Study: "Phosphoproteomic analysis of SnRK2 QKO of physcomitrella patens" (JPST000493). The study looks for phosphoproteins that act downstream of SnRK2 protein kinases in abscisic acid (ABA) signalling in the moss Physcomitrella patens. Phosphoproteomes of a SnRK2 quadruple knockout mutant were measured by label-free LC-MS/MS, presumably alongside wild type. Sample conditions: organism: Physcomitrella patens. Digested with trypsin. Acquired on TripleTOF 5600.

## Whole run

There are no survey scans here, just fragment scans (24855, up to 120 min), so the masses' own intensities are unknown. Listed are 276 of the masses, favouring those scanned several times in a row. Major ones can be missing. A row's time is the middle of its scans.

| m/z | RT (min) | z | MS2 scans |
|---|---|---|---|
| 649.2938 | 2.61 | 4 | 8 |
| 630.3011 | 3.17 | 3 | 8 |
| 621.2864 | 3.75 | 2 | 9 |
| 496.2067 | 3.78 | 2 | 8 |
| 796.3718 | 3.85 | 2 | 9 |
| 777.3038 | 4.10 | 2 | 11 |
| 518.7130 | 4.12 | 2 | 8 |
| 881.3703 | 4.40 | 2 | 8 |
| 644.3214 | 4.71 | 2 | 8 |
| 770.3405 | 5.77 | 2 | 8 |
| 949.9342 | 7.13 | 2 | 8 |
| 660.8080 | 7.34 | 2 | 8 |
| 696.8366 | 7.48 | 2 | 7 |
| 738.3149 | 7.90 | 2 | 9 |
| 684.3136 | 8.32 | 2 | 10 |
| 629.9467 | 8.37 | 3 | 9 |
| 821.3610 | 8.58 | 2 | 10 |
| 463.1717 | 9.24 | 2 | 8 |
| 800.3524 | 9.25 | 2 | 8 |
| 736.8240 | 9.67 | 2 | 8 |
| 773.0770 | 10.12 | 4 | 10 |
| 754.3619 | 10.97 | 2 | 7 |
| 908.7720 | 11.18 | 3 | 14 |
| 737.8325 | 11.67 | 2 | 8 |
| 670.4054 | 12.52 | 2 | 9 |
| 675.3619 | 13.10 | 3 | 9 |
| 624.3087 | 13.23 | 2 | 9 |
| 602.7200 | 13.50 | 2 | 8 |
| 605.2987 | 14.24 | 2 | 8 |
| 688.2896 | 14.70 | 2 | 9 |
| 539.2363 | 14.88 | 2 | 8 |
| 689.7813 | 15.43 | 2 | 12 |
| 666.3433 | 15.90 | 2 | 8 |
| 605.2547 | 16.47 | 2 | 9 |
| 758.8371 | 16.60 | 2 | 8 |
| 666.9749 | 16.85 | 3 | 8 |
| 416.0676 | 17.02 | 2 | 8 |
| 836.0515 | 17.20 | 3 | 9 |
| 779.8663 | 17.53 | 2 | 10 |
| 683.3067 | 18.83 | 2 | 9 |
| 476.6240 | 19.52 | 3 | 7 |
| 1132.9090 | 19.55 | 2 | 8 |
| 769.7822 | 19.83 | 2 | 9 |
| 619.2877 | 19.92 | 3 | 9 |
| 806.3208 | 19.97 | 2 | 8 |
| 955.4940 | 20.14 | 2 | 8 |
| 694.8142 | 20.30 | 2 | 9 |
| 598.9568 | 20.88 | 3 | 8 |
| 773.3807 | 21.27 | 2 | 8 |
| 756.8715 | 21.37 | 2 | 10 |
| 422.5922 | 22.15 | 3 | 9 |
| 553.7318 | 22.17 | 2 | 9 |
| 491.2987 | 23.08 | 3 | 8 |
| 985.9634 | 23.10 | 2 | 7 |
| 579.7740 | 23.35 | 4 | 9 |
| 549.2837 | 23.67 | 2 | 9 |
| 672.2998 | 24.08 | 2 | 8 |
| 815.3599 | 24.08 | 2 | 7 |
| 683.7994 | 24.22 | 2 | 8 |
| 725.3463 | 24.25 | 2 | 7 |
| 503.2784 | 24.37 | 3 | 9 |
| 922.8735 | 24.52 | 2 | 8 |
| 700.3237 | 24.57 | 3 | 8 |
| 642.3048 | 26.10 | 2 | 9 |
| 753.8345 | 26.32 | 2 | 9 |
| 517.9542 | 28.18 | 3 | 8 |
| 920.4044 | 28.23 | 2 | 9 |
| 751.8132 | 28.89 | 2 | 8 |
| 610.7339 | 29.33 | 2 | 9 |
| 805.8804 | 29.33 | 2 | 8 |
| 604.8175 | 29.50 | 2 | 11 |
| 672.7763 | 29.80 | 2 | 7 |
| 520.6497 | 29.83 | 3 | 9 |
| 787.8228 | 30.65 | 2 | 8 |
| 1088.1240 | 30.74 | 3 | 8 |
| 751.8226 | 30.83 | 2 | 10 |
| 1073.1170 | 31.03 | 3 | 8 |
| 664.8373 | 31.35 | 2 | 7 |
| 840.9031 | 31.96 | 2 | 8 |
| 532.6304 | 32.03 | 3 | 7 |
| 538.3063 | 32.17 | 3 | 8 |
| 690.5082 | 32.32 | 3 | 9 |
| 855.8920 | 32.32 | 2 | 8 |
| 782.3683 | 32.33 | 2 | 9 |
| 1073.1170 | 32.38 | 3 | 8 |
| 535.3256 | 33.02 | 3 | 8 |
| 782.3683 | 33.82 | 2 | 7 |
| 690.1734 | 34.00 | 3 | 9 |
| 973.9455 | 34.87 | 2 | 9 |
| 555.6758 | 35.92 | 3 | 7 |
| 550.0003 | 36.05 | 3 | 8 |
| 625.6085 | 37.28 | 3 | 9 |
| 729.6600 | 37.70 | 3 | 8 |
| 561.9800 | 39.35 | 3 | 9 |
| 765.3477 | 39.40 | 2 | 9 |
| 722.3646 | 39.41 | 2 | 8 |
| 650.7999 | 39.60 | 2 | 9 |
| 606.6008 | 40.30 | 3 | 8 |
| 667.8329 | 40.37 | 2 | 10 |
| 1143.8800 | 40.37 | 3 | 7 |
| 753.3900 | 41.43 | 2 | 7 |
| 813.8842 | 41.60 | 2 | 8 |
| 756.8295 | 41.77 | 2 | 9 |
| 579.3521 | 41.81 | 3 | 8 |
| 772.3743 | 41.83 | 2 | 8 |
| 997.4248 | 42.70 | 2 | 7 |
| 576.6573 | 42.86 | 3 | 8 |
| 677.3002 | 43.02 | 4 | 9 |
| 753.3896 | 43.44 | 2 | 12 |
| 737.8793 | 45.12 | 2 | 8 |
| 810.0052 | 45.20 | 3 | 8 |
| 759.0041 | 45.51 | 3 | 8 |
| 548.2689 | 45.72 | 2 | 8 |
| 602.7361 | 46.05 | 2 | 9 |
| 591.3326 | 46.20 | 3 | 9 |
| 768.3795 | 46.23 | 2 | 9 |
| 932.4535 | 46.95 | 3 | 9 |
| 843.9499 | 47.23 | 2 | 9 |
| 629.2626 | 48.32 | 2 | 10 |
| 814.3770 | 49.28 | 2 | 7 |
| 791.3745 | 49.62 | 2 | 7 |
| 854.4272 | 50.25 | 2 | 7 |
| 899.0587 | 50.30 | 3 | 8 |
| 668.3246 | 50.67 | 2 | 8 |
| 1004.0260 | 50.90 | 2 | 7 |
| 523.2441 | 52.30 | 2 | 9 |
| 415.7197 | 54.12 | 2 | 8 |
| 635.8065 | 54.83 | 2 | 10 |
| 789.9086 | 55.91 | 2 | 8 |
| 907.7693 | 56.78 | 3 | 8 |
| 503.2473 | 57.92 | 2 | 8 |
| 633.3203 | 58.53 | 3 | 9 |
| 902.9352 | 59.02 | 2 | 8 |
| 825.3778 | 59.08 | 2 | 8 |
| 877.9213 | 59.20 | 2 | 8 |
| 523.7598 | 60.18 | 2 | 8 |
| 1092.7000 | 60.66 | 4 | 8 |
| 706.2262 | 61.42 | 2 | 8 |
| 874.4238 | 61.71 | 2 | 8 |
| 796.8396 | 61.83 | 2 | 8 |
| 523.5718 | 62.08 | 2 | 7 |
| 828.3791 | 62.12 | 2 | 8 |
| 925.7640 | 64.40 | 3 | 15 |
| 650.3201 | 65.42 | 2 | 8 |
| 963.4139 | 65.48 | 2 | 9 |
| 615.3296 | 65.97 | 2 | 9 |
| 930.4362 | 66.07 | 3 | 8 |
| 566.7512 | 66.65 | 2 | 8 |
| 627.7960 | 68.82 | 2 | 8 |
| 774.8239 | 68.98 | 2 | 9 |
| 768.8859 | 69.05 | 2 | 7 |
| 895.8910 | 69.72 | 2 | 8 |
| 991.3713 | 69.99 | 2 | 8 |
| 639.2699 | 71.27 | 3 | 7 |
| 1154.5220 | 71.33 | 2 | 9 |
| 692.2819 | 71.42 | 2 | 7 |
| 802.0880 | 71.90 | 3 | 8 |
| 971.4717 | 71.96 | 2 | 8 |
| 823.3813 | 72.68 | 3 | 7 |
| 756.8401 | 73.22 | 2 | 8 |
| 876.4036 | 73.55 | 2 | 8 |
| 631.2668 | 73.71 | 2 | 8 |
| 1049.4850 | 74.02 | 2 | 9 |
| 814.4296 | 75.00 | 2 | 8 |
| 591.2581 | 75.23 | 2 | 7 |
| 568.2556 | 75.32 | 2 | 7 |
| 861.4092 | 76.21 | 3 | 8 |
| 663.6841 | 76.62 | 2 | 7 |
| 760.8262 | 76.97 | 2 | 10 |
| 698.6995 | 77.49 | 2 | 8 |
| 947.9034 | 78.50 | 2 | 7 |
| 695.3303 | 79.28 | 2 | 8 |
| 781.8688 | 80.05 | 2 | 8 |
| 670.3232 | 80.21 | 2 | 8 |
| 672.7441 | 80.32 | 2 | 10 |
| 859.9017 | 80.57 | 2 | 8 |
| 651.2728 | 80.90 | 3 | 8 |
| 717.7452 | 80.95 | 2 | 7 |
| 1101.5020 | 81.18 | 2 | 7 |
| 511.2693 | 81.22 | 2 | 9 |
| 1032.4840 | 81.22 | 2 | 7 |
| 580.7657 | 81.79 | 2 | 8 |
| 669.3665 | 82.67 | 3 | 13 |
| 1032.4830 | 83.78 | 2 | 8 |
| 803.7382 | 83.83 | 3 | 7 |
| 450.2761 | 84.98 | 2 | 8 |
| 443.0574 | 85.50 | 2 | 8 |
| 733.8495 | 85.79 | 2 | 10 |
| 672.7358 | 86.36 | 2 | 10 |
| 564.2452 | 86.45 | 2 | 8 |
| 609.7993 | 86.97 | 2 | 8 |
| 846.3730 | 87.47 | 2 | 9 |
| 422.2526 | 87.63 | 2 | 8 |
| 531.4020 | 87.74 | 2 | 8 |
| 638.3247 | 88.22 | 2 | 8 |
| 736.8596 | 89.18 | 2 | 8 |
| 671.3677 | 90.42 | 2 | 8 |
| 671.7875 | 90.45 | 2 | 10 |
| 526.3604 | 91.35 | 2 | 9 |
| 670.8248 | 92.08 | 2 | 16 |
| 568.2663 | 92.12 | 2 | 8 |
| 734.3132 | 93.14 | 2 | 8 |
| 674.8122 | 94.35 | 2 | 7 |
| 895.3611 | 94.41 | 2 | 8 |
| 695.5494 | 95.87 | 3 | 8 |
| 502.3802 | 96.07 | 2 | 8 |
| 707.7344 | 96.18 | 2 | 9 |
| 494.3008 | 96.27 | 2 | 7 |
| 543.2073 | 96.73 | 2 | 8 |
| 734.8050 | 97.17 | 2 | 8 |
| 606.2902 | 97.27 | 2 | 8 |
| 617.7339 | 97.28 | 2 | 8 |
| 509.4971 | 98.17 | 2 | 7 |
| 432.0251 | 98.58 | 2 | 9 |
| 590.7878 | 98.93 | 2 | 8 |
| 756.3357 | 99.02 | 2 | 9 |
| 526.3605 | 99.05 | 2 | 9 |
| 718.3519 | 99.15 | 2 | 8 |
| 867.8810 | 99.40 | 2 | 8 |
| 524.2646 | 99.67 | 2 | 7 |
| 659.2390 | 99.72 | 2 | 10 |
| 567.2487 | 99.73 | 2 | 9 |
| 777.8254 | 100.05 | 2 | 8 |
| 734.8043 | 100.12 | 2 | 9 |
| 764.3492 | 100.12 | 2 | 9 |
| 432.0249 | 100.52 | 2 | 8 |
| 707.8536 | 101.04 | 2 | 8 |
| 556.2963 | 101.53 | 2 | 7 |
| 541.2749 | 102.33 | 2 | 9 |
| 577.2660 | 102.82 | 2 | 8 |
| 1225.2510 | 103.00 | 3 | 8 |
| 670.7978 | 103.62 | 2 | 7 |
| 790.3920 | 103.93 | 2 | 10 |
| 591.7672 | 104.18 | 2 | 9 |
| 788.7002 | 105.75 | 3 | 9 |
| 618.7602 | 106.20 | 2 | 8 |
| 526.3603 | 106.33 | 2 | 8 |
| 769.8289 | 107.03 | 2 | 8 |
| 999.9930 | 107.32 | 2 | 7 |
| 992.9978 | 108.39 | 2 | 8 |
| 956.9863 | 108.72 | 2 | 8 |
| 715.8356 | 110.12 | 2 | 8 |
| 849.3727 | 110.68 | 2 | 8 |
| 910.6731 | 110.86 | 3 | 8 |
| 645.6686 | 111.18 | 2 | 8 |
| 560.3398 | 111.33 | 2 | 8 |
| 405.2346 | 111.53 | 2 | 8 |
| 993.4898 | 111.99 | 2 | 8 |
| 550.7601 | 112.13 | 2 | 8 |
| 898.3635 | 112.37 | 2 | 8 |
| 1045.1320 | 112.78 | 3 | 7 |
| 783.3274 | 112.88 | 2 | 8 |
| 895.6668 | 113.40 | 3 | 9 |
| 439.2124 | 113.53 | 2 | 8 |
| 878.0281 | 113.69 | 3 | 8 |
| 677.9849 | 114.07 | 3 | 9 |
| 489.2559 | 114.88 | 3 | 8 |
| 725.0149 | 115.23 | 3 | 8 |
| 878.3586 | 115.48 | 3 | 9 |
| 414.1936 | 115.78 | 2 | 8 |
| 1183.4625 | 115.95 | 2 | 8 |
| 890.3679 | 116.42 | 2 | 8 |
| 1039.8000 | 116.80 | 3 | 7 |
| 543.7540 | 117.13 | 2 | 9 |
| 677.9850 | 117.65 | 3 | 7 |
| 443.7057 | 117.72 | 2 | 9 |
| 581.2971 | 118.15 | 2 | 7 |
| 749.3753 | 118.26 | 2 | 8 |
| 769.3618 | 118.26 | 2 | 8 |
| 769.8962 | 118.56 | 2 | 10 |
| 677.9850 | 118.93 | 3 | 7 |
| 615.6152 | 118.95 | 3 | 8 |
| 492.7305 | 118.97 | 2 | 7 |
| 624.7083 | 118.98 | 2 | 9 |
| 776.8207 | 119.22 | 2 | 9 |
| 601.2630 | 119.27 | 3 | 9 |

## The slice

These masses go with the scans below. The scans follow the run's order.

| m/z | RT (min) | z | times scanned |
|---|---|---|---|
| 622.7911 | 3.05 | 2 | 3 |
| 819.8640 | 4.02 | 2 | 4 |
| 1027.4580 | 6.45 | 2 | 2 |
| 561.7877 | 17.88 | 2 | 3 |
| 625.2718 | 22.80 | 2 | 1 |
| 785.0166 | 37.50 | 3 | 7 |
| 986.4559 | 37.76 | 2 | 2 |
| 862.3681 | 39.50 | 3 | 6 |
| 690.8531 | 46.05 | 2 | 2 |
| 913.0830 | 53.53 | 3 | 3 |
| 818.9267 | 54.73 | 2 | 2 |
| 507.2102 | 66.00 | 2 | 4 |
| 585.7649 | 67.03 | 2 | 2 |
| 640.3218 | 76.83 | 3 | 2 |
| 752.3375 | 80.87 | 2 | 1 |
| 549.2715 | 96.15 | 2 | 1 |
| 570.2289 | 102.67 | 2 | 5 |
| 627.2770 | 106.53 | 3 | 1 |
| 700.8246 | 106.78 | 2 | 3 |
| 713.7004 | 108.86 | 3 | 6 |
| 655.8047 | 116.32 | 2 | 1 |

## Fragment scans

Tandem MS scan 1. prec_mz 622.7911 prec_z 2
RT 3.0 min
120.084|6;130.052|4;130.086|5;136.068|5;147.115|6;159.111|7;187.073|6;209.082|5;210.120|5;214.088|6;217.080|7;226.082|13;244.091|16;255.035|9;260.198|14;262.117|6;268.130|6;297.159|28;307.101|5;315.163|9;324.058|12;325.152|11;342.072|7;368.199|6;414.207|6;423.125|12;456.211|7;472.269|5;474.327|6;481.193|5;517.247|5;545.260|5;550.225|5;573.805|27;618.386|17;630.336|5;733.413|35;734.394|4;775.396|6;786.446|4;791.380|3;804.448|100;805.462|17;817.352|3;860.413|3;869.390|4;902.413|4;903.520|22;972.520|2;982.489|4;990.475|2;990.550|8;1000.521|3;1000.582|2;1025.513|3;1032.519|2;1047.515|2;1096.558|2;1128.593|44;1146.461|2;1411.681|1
Putative peptide: SS(ph)SVADGSTLLK
Match probability: 50%
Alternative assignments: S(ph)SSVADGSTLLK - 45%
Same sequence; the site is what is uncertain.
Ions assigned (top candidate): 804.448 y8 | 733.413 y7 | 573.805 parent-H3PO4^2+ | 903.520 y9 | 618.386 y6 | 244.091 b3-H3PO4 | 260.198 y2 | 324.058 b3-H2O | 423.125 b4-H2O | 255.035 b2 | 990.550 y10 | 342.072 b3 | 147.115 y1 | 187.073 internal AD | 414.207 b5-H3PO4 | 474.327 y4 | 130.086 y1-NH3 | 786.446 y8-H2O

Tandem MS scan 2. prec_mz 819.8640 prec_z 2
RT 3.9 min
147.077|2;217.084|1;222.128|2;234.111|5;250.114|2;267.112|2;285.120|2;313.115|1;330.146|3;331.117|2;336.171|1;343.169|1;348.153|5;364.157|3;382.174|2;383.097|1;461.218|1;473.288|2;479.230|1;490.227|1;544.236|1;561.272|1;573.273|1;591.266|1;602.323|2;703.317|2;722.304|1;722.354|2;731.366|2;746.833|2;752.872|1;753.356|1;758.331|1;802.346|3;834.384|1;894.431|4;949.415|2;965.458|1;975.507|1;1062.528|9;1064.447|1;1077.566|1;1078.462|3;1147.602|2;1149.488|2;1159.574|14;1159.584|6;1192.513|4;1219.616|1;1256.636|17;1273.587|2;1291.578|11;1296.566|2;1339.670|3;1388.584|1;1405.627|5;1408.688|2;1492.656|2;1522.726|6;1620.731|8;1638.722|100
Putative peptide: GGST(ph)PPPAYEEAVQR
Match probability: 80%
Alternative assignments: GGS(ph)TPPPAYEEAVQR - 15%
Same sequence; the site is what is uncertain.
Ions assigned (top candidate): 1638.722 parent | 1256.636 y11 | 1159.574 y10 | 1062.528 y9 | 894.431 y7 | 1339.670 y12-H3PO4 | 473.288 y4 | 285.120 b4-H3PO4 | 382.174 b5-H3PO4 | 731.366 y6 | 602.323 y5 | 965.458 y8 | 479.230 b6-H3PO4 | 383.097 b4

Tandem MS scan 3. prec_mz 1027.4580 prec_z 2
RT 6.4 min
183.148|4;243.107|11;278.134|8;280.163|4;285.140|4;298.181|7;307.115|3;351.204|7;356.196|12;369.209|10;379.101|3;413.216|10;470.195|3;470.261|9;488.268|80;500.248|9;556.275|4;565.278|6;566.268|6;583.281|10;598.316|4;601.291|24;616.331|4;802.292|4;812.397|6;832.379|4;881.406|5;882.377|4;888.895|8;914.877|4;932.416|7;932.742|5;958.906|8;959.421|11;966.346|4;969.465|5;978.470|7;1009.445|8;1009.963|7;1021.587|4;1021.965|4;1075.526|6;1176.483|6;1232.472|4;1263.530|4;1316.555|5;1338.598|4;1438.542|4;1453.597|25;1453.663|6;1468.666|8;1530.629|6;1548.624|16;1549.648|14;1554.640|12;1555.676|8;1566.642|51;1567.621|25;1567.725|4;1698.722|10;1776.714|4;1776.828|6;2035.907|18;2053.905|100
Putative peptide: NQIGSTPNS(ph)PSSSTQPLSAT
Match probability: 98%
Ions assigned: 2053.905 parent | 488.268 y5 | 1566.642 b15 | 1453.597 y14 | 601.291 b6 | 1548.624 b15-H2O | 356.196 b3 | 1554.640 y15 | 243.107 b2 | 413.216 b4 | 583.281 b6-H2O | 1698.722 y17 | 470.261 y5-H2O | 500.248 b5 | 278.134 y3 | 1468.666 b15-H3PO4 | 978.470 y10 | 1075.526 y11 | 812.397 b8 | 881.406 b9-H3PO4 | 616.331 y6 | 1232.472 b12-H2O | 598.316 y6-H2O | 379.101 internal PNS(ph)

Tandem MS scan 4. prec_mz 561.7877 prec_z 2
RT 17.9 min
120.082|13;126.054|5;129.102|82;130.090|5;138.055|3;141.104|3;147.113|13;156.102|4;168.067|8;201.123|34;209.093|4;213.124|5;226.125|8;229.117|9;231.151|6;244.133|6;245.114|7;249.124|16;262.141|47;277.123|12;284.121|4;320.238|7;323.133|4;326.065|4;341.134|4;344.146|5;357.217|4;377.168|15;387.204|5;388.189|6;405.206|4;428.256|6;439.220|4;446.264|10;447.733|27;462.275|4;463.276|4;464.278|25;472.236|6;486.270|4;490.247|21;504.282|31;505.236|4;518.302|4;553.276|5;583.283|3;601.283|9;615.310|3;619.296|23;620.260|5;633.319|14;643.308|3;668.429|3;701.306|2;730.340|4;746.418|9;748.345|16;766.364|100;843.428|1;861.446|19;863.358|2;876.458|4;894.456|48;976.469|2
Putative peptide: DIKFELDDK
Match probability: 99%
Ions assigned: 766.364 y6 | 129.102 y1-H2O | 894.456 y7 | 262.141 y2 | 201.123 a2 | 504.282 b4 | 447.733 y7^2+ | 619.296 y5 | 490.247 y4 | 861.446 b7 | 748.345 y6-H2O | 377.168 y3 | 633.319 b5 | 120.082 imm F | 147.113 y1 | 229.117 b2 | 601.283 y5-H2O | 746.418 b6 | 245.114 y2-NH3 | 244.133 y2-H2O | 472.236 y4-H2O | 344.146 internal LDD | 553.276 parent-NH3^2+ | 876.458 y7-H2O | 518.302 internal IKFE | 357.217 b3 | 439.220 y7-NH3^2+ | 486.270 b4-H2O | 615.310 b5-H2O | 976.469 b8 | 843.428 b7-H2O

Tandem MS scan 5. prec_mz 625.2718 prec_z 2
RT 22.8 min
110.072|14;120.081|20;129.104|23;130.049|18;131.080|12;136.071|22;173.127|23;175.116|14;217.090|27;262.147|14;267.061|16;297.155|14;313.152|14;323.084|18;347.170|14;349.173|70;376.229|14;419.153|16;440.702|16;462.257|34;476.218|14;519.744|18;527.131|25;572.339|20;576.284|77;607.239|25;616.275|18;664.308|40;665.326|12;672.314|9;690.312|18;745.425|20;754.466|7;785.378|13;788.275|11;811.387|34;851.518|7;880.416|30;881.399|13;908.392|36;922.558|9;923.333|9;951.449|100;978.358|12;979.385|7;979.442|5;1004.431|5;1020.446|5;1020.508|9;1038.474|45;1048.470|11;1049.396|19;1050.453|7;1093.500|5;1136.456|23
Putative peptide: LSAS(ph)FSDISDK
Match probability: 98%
Ions assigned: 951.449 y9-H3PO4 | 576.284 parent-H3PO4^2+ | 349.173 y3 | 1038.474 y10-H3PO4 | 462.257 y4 | 811.387 y7 | 880.416 y8-H3PO4 | 1136.456 y10 | 129.104 y1-H2O | 173.127 a2 | 120.081 imm F | 519.744 y10-H3PO4^2+ | 690.312 b7-H3PO4

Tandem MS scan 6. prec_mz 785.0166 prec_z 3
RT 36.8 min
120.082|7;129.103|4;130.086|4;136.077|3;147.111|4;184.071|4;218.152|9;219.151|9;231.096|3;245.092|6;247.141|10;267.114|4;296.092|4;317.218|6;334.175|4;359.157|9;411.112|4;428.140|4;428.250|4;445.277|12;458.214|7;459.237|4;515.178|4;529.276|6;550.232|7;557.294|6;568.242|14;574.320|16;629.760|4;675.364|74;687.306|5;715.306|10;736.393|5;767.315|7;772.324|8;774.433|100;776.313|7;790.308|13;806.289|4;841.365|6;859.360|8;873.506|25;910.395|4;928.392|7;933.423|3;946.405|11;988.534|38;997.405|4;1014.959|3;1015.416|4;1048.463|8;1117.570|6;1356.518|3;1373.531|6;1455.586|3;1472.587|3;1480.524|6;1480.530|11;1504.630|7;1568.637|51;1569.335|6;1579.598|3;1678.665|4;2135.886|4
Putative peptide: VFSSM(diox)FGSSC(cam)NEDVVTEQVAK
Match probability: 85%
Ions assigned: 774.433 y7 | 675.364 y6 | 988.534 y9 | 873.506 y8 | 574.320 y5 | 445.277 y4 | 1480.530 b13 | 247.141 b2 | 218.152 y2 | 219.151 a2 | 359.157 internal TEQ | 120.082 imm F | 557.294 y5-NH3 | 317.218 y3 | 1117.570 y10 | 1678.665 b15 | 129.103 y1-H2O | 334.175 b3 | 2135.886 b19 | 130.086 y1-NH3 | 147.111 y1 | 428.250 y4-NH3 | 231.096 internal TE | 1579.598 b14

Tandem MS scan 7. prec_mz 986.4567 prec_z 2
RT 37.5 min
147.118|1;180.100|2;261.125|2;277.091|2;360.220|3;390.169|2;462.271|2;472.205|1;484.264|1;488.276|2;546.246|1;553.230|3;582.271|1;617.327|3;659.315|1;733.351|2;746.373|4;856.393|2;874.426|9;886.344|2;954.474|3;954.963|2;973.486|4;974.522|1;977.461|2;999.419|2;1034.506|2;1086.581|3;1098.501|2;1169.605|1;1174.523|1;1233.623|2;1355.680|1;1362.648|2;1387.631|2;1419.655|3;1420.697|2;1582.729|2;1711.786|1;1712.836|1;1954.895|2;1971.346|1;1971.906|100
Putative peptide: LM(ox)EYGNM(diox)LVQEQQNVK
Match probability: 35%
Ions assigned: 1971.906 parent | 1419.655 y12 | 553.230 b4 | 360.220 y3 | 954.474 y8-H2O | 1582.729 y13 | 977.461 parent-H2O^2+ | 856.393 y14^2+ | 390.169 b3 | 1362.648 y11 | 261.125 b2 | 488.276 y4 | 1711.786 y14

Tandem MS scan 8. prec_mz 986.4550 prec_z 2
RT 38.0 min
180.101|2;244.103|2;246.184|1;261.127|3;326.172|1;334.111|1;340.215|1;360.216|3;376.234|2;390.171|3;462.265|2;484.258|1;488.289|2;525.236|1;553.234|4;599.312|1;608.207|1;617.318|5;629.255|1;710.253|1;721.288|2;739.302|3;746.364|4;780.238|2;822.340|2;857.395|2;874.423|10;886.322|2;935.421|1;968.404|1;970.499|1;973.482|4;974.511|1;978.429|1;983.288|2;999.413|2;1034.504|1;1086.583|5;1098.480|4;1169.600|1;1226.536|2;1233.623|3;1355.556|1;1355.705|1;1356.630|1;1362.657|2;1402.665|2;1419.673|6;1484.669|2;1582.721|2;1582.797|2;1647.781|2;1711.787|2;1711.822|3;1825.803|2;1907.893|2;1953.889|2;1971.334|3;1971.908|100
Putative peptide: LM(ox)EYGNM(diox)LVQEQQNVK
Match probability: 35%
Ions assigned: 1971.908 parent | 1419.673 y12 | 553.234 b4 | 261.127 b2 | 390.171 b3 | 488.289 y4 | 1711.787 y14 | 1362.657 y11 | 1402.665 y12-NH3 | 1825.803 b15 | 525.236 a4 | 326.172 b3-CH4SO | 599.312 y5-NH3 | 246.184 y2

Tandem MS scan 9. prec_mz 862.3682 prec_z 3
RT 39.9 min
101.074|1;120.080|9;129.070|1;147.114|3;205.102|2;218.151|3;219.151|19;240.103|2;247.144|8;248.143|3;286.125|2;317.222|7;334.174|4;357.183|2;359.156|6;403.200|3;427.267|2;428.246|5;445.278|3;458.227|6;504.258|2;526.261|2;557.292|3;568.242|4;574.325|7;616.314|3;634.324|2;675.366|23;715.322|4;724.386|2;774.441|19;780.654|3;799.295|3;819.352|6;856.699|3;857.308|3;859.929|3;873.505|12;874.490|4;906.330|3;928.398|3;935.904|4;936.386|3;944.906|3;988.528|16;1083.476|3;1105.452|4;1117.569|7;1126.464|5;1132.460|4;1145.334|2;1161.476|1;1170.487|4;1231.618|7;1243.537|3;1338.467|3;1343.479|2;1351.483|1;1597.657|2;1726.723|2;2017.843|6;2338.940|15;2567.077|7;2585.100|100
Against scan 6, the neutral mass is about 232.05 Da heavier. Recurring here: that scan's y3, y4, y5, y6, y7, y8, y9 and y10.
Putative peptide: VFSSM(ox)FGSSC(gsh)NEDVVTEQVAK
Match probability: 90%
Ions assigned: 2585.100 parent | 675.366 y6 | 774.441 y7 | 219.151 a2 | 988.528 y9 | 2338.940 y19 | 873.505 y8 | 120.080 imm F | 247.144 b2 | 1231.618 y11 | 574.325 y5 | 317.222 y3 | 1117.569 y10 | 359.156 internal TEQ | 2017.843 y16 | 458.227 internal VTEQ | 428.246 y4-NH3 | 1126.464 y18^2+ | 715.322 b6 | 935.904 y15^2+ | 334.174 b3 | 568.242 b5 | 218.151 y2 | 557.292 y5-NH3 | 445.278 y4 | 403.200 b4-H2O | 856.699 parent-NH3^3+ | 147.114 y1 | 616.314 y11^2+ | 928.398 b9-H2O | 1726.723 y13 | 427.267 y4-H2O | 1161.476 y19-NH3^2+

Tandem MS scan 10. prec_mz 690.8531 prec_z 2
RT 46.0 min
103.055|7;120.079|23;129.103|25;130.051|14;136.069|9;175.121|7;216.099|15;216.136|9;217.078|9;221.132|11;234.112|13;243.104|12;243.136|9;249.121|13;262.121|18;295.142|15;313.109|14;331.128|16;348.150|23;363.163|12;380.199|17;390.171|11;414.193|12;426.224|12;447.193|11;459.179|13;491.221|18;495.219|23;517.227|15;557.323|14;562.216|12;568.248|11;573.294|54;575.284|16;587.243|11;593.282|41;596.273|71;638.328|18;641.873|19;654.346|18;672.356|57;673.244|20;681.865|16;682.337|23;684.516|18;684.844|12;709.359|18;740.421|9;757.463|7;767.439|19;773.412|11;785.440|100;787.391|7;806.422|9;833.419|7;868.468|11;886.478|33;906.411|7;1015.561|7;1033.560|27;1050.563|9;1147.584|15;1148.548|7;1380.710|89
Putative peptide: DSKLEVITFNQS
Match probability: 99%
Ions assigned: 785.440 b7 | 596.273 y5 | 672.356 b6 | 573.294 b5 | 886.478 b8 | 1033.560 b9 | 348.150 y3 | 120.079 imm F | 682.337 parent-NH3^2+ | 495.219 y4 | 767.439 b7-H2O | 262.121 internal FN | 638.328 b11^2+ | 654.346 b6-H2O | 709.359 y6 | 331.128 y3-NH3 | 1147.584 b10 | 216.099 y2-H2O | 234.112 y2 | 249.121 internal TF | 363.163 internal TFN | 868.468 b8-H2O | 243.136 internal LE | 216.136 internal SK | 217.078 y2-NH3 | 1050.563 y9 | 1015.561 b9-H2O

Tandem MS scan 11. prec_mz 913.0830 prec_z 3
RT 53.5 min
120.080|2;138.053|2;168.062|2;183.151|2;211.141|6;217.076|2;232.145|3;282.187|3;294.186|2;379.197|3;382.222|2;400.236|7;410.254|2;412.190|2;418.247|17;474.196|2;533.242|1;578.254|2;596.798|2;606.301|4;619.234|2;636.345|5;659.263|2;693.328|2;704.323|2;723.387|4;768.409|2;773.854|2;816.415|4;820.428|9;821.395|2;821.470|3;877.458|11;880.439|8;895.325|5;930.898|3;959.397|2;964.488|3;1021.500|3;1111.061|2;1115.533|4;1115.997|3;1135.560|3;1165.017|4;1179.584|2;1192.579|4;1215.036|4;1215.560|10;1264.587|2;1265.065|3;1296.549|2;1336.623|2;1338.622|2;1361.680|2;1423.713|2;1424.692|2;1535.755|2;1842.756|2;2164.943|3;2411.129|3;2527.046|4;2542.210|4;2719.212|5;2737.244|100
Putative peptide: PLAQYS(ph)RPSSFSGSGGGGSGPSGSLFGR
Match probability: 25%
Alternative assignments: PLAQYSRPSS(ph)FSGSGGGGSGPSGSLFGR - 20%; PLAQYSRPSSFS(ph)GSGGGGSGPSGSLFGR - 20%; PLAQYSRPS(ph)SFSGSGGGGSGPSGSLFGR - 20%
Same sequence; the site is what is uncertain.
Ions assigned (top candidate): 2737.244 parent | 877.458 y9 | 820.428 y8 | 880.439 parent-H3PO4^3+ | 211.141 b2 | 636.345 y6 | 1192.579 y14 | 723.387 y7 | 1115.533 y24-H3PO4^2+ | 2542.210 y27-H3PO4 | 1135.560 y13 | 2164.943 y23 | 964.488 y10 | 1021.500 y11 | 930.898 b19^2+ | 183.151 a2 | 959.397 b20^2+ | 1336.623 y16 | 120.080 imm F | 596.798 y14^2+ | 1842.756 b19-H2O

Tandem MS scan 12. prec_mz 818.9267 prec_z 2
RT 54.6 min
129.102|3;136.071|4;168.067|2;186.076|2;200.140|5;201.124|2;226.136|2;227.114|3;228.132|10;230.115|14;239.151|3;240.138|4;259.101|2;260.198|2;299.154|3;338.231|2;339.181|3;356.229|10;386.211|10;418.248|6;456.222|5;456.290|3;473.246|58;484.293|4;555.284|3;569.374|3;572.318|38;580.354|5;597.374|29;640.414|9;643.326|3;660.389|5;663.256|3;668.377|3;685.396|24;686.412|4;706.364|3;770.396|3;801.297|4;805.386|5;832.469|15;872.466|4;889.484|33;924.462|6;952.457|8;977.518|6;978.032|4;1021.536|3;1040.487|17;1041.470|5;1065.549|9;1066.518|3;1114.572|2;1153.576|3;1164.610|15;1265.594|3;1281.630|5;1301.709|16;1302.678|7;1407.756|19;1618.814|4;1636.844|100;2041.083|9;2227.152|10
Putative peptide: KQVQIC(triox)GFLVSRPN
Match probability: 90%
Ions assigned: 1636.844 parent | 473.246 y4 | 572.318 y5 | 889.484 y8 | 597.374 b5 | 685.396 y6 | 1407.756 b12 | 1040.487 y9 | 1164.610 b10 | 832.469 y7 | 230.115 y2 | 356.229 b3 | 386.211 y3 | 1065.549 b9 | 952.457 b8 | 924.462 a8 | 805.386 b7 | 456.222 y4-NH3 | 580.354 b5-NH3 | 1281.630 y11 | 484.293 b4 | 240.138 b2-NH3 | 872.466 y8-NH3 | 668.377 y6-NH3 | 239.151 b2-H2O | 555.284 y5-NH3 | 1153.576 y10

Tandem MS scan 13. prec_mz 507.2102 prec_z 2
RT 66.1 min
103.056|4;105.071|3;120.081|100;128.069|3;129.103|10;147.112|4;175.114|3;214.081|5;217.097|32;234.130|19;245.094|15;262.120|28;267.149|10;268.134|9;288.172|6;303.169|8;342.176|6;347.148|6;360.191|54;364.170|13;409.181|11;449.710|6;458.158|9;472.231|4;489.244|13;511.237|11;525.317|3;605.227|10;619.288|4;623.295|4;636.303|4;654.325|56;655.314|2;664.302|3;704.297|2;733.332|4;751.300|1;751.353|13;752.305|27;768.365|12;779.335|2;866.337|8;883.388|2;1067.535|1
Putative peptide: FNFFGSS(ph)K
Match probability: 55%
Alternative assignments: FNFFGS(ph)SK - 40%
Same sequence; the site is what is uncertain.
Ions assigned (top candidate): 120.081 imm F | 654.325 y6-H3PO4 | 360.191 y4-H3PO4 | 262.120 b2 | 752.305 y6 | 245.094 b2-NH3 | 768.365 y7-H3PO4 | 409.181 b3 | 129.103 y1-H2O | 605.227 y5 | 458.158 y4 | 866.337 y7 | 303.169 y3-H3PO4 | 147.112 y1

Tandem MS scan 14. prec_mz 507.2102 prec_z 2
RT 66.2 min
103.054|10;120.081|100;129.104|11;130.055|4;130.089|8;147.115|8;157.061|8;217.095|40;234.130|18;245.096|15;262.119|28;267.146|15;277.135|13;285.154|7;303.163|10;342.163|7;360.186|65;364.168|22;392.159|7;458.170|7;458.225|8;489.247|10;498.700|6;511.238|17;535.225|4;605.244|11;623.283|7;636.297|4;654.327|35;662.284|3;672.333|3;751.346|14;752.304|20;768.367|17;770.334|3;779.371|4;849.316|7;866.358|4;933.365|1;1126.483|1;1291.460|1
Putative peptide: FNFFGS(ph)SK
Match probability: 50%
Alternative assignments: FNFFGSS(ph)K - 45%
Same sequence; the site is what is uncertain.
Ions assigned (top candidate): 120.081 imm F | 360.186 y4-H3PO4 | 654.327 y6-H3PO4 | 262.119 b2 | 752.304 y6 | 234.130 a2 | 768.367 y7-H3PO4 | 245.096 b2-NH3 | 605.244 y5 | 129.104 y1-H2O | 303.163 y3-H3PO4 | 147.115 y1 | 458.225 parent-H3PO4^2+ | 130.089 y1-NH3 | 392.159 b3-NH3 | 458.170 y4 | 849.316 y7-NH3 | 498.700 parent-NH3^2+ | 866.358 y7

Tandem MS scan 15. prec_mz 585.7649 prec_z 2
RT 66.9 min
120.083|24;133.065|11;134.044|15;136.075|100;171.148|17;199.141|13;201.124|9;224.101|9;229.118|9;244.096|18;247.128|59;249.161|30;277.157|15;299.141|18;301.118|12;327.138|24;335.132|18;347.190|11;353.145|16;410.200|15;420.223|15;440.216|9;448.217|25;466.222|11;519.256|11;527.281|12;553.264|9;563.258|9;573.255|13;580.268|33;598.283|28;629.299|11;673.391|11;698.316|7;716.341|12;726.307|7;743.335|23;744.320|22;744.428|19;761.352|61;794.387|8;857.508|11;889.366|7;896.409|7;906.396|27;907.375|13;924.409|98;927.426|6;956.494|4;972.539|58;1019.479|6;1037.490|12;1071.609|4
Putative peptide: DQGPSLYYLD
Match probability: 90%
Ions assigned: 136.075 imm Y | 924.409 b8 | 761.352 b7 | 247.128 y2 | 580.268 b6-H2O | 249.161 internal LY-CO | 598.283 b6 | 906.396 b8-H2O | 743.335 b7-H2O | 744.320 b7-NH3 | 244.096 b2 | 134.044 y1 | 410.200 y3 | 277.157 internal LY | 573.255 y4 | 907.375 b8-NH3 | 301.118 b3 | 1037.490 b9 | 229.118 y2-H2O | 440.216 internal LYY | 201.124 internal SL | 896.409 a8 | 1019.479 b9-H2O

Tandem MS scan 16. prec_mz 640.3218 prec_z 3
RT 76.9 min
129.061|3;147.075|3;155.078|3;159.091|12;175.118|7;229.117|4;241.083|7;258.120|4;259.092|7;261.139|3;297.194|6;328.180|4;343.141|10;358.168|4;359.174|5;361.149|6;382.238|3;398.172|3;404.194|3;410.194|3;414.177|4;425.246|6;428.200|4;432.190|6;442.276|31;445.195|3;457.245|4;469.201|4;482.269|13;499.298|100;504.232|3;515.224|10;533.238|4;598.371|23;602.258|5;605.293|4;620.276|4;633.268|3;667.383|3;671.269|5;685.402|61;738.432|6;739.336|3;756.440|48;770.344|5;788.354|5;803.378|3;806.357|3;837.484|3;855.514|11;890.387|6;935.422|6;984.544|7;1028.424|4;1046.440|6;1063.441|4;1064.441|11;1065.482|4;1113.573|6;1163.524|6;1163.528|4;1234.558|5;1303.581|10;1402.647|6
Putative peptide: SSWATSSVEEVASVGPGIR
Match probability: 99%
Ions assigned: 499.298 y5 | 685.402 y7 | 756.440 y8 | 442.276 y4 | 598.371 y6 | 482.269 y5-NH3 | 159.091 imm W | 1064.441 b10 | 855.514 y9 | 1303.581 b13-H2O | 343.141 b3-H2O | 515.224 b5-H2O | 241.083 internal EE-H2O | 175.118 y1 | 259.092 internal EE | 984.544 y10 | 738.432 y8-H2O | 361.149 b3 | 1046.440 b10-H2O | 1113.573 y11 | 935.422 b9 | 425.246 y4-NH3 | 1163.524 b11 | 1402.647 b14-H2O | 432.190 b4 | 788.354 b8-H2O | 1234.558 b12 | 602.258 b6-H2O | 359.174 internal WAT | 414.177 b4-H2O | 620.276 b6 | 533.238 b5 | 229.117 internal VE | 445.195 internal SVEE | 667.383 y7-H2O | 806.357 b8 | 837.484 y9-H2O | 147.075 a2 | 404.194 a4

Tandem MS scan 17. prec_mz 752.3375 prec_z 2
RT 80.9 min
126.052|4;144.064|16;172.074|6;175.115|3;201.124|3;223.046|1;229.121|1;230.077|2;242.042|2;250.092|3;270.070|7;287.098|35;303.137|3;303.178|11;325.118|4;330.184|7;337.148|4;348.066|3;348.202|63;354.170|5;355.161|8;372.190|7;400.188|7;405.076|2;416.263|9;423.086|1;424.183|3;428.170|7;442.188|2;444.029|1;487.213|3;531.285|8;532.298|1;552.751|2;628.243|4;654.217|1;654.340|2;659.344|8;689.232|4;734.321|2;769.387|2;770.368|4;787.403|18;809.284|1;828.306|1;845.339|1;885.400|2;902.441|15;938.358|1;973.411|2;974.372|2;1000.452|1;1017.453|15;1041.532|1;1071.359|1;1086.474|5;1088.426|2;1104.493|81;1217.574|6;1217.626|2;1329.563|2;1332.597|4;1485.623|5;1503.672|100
Putative peptide: GNDISDDQQDIQR
Match probability: 99%
Ions assigned: 1503.672 parent | 1104.493 y9 | 287.098 b3 | 787.403 y6 | 902.441 y7 | 1017.453 y8 | 303.178 y2 | 416.263 y3 | 659.344 y5 | 531.285 y4 | 400.188 b4 | 270.070 b3-NH3 | 372.190 a4 | 172.074 b2 | 1217.574 y10 | 1086.474 y9-H2O | 770.368 y6-NH3 | 1332.597 y11 | 487.213 b5 | 201.124 internal IS | 230.077 internal ND | 885.400 y7-NH3 | 1329.563 b12 | 1088.426 b10 | 769.387 y6-H2O | 552.751 y9^2+ | 828.306 b8-NH3 | 845.339 b8 | 1000.452 y8-NH3

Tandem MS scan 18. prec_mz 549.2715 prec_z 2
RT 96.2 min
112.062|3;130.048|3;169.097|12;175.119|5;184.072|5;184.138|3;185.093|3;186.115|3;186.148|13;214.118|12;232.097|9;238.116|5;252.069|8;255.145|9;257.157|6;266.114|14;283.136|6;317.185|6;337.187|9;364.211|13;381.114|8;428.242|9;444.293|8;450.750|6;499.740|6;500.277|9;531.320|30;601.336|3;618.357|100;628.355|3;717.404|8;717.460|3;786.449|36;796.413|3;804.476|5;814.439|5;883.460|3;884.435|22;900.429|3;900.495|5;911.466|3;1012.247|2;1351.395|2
Putative peptide: VNS(ph)VSSGLVR
Match probability: 99%
Ions assigned: 618.357 y6 | 786.449 y8-H3PO4 | 531.320 y5 | 884.435 y8 | 214.118 b2 | 500.277 parent-H3PO4^2+ | 381.114 b3 | 444.293 y4 | 257.157 y2-NH3 | 283.136 b3-H3PO4 | 450.750 y9-H3PO4^2+ | 499.740 y9^2+ | 900.495 y9-H3PO4 | 175.119 y1 | 601.336 y6-NH3

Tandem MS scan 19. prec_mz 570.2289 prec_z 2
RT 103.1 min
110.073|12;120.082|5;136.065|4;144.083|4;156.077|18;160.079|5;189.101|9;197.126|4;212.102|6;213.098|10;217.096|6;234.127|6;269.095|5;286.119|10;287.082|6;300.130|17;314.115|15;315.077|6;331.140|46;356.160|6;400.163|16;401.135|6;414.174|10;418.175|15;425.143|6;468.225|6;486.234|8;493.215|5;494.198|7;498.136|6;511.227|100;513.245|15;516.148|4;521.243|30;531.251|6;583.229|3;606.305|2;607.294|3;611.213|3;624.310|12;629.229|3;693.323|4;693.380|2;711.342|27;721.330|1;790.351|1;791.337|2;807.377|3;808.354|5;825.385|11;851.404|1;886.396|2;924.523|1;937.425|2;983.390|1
Putative peptide: S(ph)FNSLPNSGH
Match probability: 99%
Ions assigned: 511.227 y5 | 331.140 b3-H3PO4 | 521.243 parent-H3PO4^2+ | 711.342 y7 | 156.077 y1 | 300.130 y3 | 418.175 b4-H3PO4 | 624.310 y6 | 110.073 imm H | 825.385 y8 | 414.174 y4 | 213.098 y2 | 494.198 y5-NH3 | 531.251 b5-H3PO4 | 498.136 b4-H2O | 315.077 b2 | 212.102 internal PN | 287.082 a2 | 217.096 b2-H3PO4 | 493.215 y5-H2O | 120.082 imm F | 808.354 y8-NH3 | 516.148 b4 | 807.377 y8-H2O | 629.229 b5 | 606.305 y6-H2O

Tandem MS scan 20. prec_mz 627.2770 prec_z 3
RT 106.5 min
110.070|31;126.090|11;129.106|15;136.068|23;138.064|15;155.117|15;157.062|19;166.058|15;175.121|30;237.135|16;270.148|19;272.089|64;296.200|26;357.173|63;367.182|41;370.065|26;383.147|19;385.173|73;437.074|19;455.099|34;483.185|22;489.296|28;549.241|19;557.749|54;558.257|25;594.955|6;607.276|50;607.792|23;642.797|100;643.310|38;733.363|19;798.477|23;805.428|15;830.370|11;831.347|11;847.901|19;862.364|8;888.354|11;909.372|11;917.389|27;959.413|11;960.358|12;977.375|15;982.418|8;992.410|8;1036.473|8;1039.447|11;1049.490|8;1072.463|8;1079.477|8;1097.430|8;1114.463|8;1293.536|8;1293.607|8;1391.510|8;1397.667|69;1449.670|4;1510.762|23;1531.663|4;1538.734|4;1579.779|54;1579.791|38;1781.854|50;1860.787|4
Putative peptide: S(ph)DSLLAVHEDEDSRAR
Match probability: 50%
Alternative assignments: SDS(ph)LLAVHEDEDSRAR - 50%
Same sequence; the site is what is uncertain.
Ions assigned (top candidate): 642.797 y11^2+ | 385.173 b4-H3PO4 | 1397.667 y12 | 272.089 b3-H3PO4 | 557.749 y9^2+ | 1579.779 y14-H2O | 607.276 y10^2+ | 367.182 y6^2+ | 110.070 imm H | 175.121 y1 | 489.296 y4 | 370.065 b3 | 1510.762 y13 | 549.241 y9-NH3^2+ | 733.363 y6 | 847.901 y15-H2O^2+ | 237.135 internal VH | 805.428 b8-H3PO4 | 830.370 y7-H2O | 831.347 y7-NH3 | 959.413 y8-H2O | 1293.536 b12-H3PO4 | 1049.490 b10-H3PO4 | 1391.510 b12

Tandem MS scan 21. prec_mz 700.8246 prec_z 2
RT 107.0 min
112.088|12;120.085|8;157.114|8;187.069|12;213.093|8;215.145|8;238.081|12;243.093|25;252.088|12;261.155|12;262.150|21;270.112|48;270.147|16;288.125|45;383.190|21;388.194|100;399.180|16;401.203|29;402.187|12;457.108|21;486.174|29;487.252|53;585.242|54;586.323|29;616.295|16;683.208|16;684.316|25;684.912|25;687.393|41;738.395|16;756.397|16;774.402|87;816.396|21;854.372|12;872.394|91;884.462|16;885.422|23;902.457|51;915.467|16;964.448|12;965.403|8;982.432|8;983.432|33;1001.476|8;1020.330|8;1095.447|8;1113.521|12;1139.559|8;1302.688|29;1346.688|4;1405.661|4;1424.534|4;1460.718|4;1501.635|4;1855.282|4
Putative peptide: GETLQSTVVGS(ph)SR
Match probability: 90%
Alternative assignments: GETLQSTVVGSS(ph)R - 10%
Same sequence; the site is what is uncertain.
Ions assigned (top candidate): 388.194 y4-H3PO4 | 872.394 y8 | 774.402 y8-H3PO4 | 585.242 y5 | 902.457 y9-H3PO4 | 270.112 b3-H2O | 983.432 y9-NH3 | 401.203 b4 | 486.174 y4 | 586.323 y6-H3PO4 | 684.316 y6 | 816.396 b8 | 262.150 y2 | 383.190 b4-H2O | 616.295 b6 | 915.467 b9 | 112.088 imm R-NH3 | 187.069 b2 | 854.372 y8-H2O | 1113.521 y10 | 982.432 y9-H2O

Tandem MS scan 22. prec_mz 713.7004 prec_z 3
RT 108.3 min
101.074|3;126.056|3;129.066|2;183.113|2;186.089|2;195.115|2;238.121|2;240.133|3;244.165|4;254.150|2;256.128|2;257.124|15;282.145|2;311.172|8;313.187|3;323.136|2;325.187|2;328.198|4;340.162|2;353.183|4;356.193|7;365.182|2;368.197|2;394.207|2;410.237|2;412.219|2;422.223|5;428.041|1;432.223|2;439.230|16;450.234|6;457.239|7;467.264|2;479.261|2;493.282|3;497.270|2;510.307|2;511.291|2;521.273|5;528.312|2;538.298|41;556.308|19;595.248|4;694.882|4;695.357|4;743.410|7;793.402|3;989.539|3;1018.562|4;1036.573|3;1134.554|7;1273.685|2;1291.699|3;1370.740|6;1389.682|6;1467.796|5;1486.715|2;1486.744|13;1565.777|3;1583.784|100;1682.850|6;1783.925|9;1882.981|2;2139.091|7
Putative peptide: AGQVTVPPPSAPAAATKPSS(ph)PK
Match probability: 90%
Alternative assignments: AGQVTVPPPSAPAAATKPS(ph)SPK - 10%
Same sequence; the site is what is uncertain.
Ions assigned (top candidate): 1583.784 y16 | 538.298 b6-H2O | 556.308 b6 | 439.230 b5-H2O | 257.124 b3 | 1486.744 y15 | 311.172 internal APAA | 356.193 b4 | 1134.554 y11 | 743.410 y16-H3PO4^2+ | 457.239 b5 | 2139.091 parent | 1682.850 y17 | 450.234 internal PPPSA | 1389.682 y14 | 521.273 internal PPSAPA | 353.183 internal PPSA | 328.198 a4 | 694.882 y15-H3PO4^2+ | 595.248 y5 | 244.165 y2 | 1036.573 y11-H3PO4 | 1291.699 y14-H3PO4 | 1565.777 y16-H2O | 240.133 internal APA | 313.187 y3-H3PO4 | 497.270 y5-H3PO4 | 186.089 internal GQ | 282.145 internal PPS | 412.219 internal PAAAT | 528.312 a6 | 1882.981 y19 | 129.066 b2 | 195.115 internal PP | 256.128 internal PSA

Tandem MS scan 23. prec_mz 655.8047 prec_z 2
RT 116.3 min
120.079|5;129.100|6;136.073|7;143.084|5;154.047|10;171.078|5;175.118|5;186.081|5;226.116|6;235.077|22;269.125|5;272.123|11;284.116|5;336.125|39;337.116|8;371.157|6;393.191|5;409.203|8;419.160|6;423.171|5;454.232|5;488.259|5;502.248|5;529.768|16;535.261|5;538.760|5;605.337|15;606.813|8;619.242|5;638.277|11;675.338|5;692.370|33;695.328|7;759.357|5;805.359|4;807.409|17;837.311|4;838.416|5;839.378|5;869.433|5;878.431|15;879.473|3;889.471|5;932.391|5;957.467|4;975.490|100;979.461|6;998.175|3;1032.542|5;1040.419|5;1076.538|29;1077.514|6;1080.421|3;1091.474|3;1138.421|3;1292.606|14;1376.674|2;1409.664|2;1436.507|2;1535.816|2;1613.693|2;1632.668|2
Putative peptide: SM(ox)TPADSPVSFR
Match probability: 99%
Ions assigned: 975.490 y9 | 336.125 b3 | 692.370 y6 | 1076.538 y10 | 235.077 b2 | 807.409 y7 | 529.768 y10-H2O^2+ | 605.337 y5 | 878.431 y8 | 272.123 b3-CH4SO | 371.157 internal PADS | 171.078 b2-CH4SO | 619.242 b6 | 120.079 imm F | 175.118 y1 | 675.338 y6-NH3 | 957.467 y9-H2O

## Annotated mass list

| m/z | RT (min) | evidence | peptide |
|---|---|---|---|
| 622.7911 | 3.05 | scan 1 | SS(ph)SVADGSTLLK (site uncertain) |
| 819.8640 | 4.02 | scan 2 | GGST(ph)PPPAYEEAVQR (site uncertain) |
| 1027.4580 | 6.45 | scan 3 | NQIGSTPNS(ph)PSSSTQPLSAT |
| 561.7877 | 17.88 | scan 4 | DIKFELDDK |
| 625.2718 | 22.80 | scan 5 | LSAS(ph)FSDISDK |
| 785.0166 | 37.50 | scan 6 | VFSSM(diox)FGSSC(cam)NEDVVTEQVAK |
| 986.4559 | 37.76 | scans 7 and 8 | LM(ox)EYGNM(diox)LVQEQQNVK (only a guess) |
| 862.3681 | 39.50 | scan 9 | VFSSM(ox)FGSSC(gsh)NEDVVTEQVAK |
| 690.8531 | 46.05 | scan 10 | DSKLEVITFNQS |
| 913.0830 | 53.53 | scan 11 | PLAQYS(ph)RPSSFSGSGGGGSGPSGSLFGR (only a guess) |
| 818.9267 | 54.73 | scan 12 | KQVQIC(triox)GFLVSRPN |
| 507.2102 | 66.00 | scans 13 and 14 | FNFFGSS(ph)K (site uncertain) |
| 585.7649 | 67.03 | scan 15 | DQGPSLYYLD |
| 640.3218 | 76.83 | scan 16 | SSWATSSVEEVASVGPGIR |
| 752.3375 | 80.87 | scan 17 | GNDISDDQQDIQR |
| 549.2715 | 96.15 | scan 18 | VNS(ph)VSSGLVR |
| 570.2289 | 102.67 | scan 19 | S(ph)FNSLPNSGH |
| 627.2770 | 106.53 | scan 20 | S(ph)DSLLAVHEDEDSRAR (site uncertain) |
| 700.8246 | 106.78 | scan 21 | GETLQSTVVGS(ph)SR (site uncertain) |
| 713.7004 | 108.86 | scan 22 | AGQVTVPPPSAPAAATKPSS(ph)PK (site uncertain) |
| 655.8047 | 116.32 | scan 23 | SM(ox)TPADSPVSFR |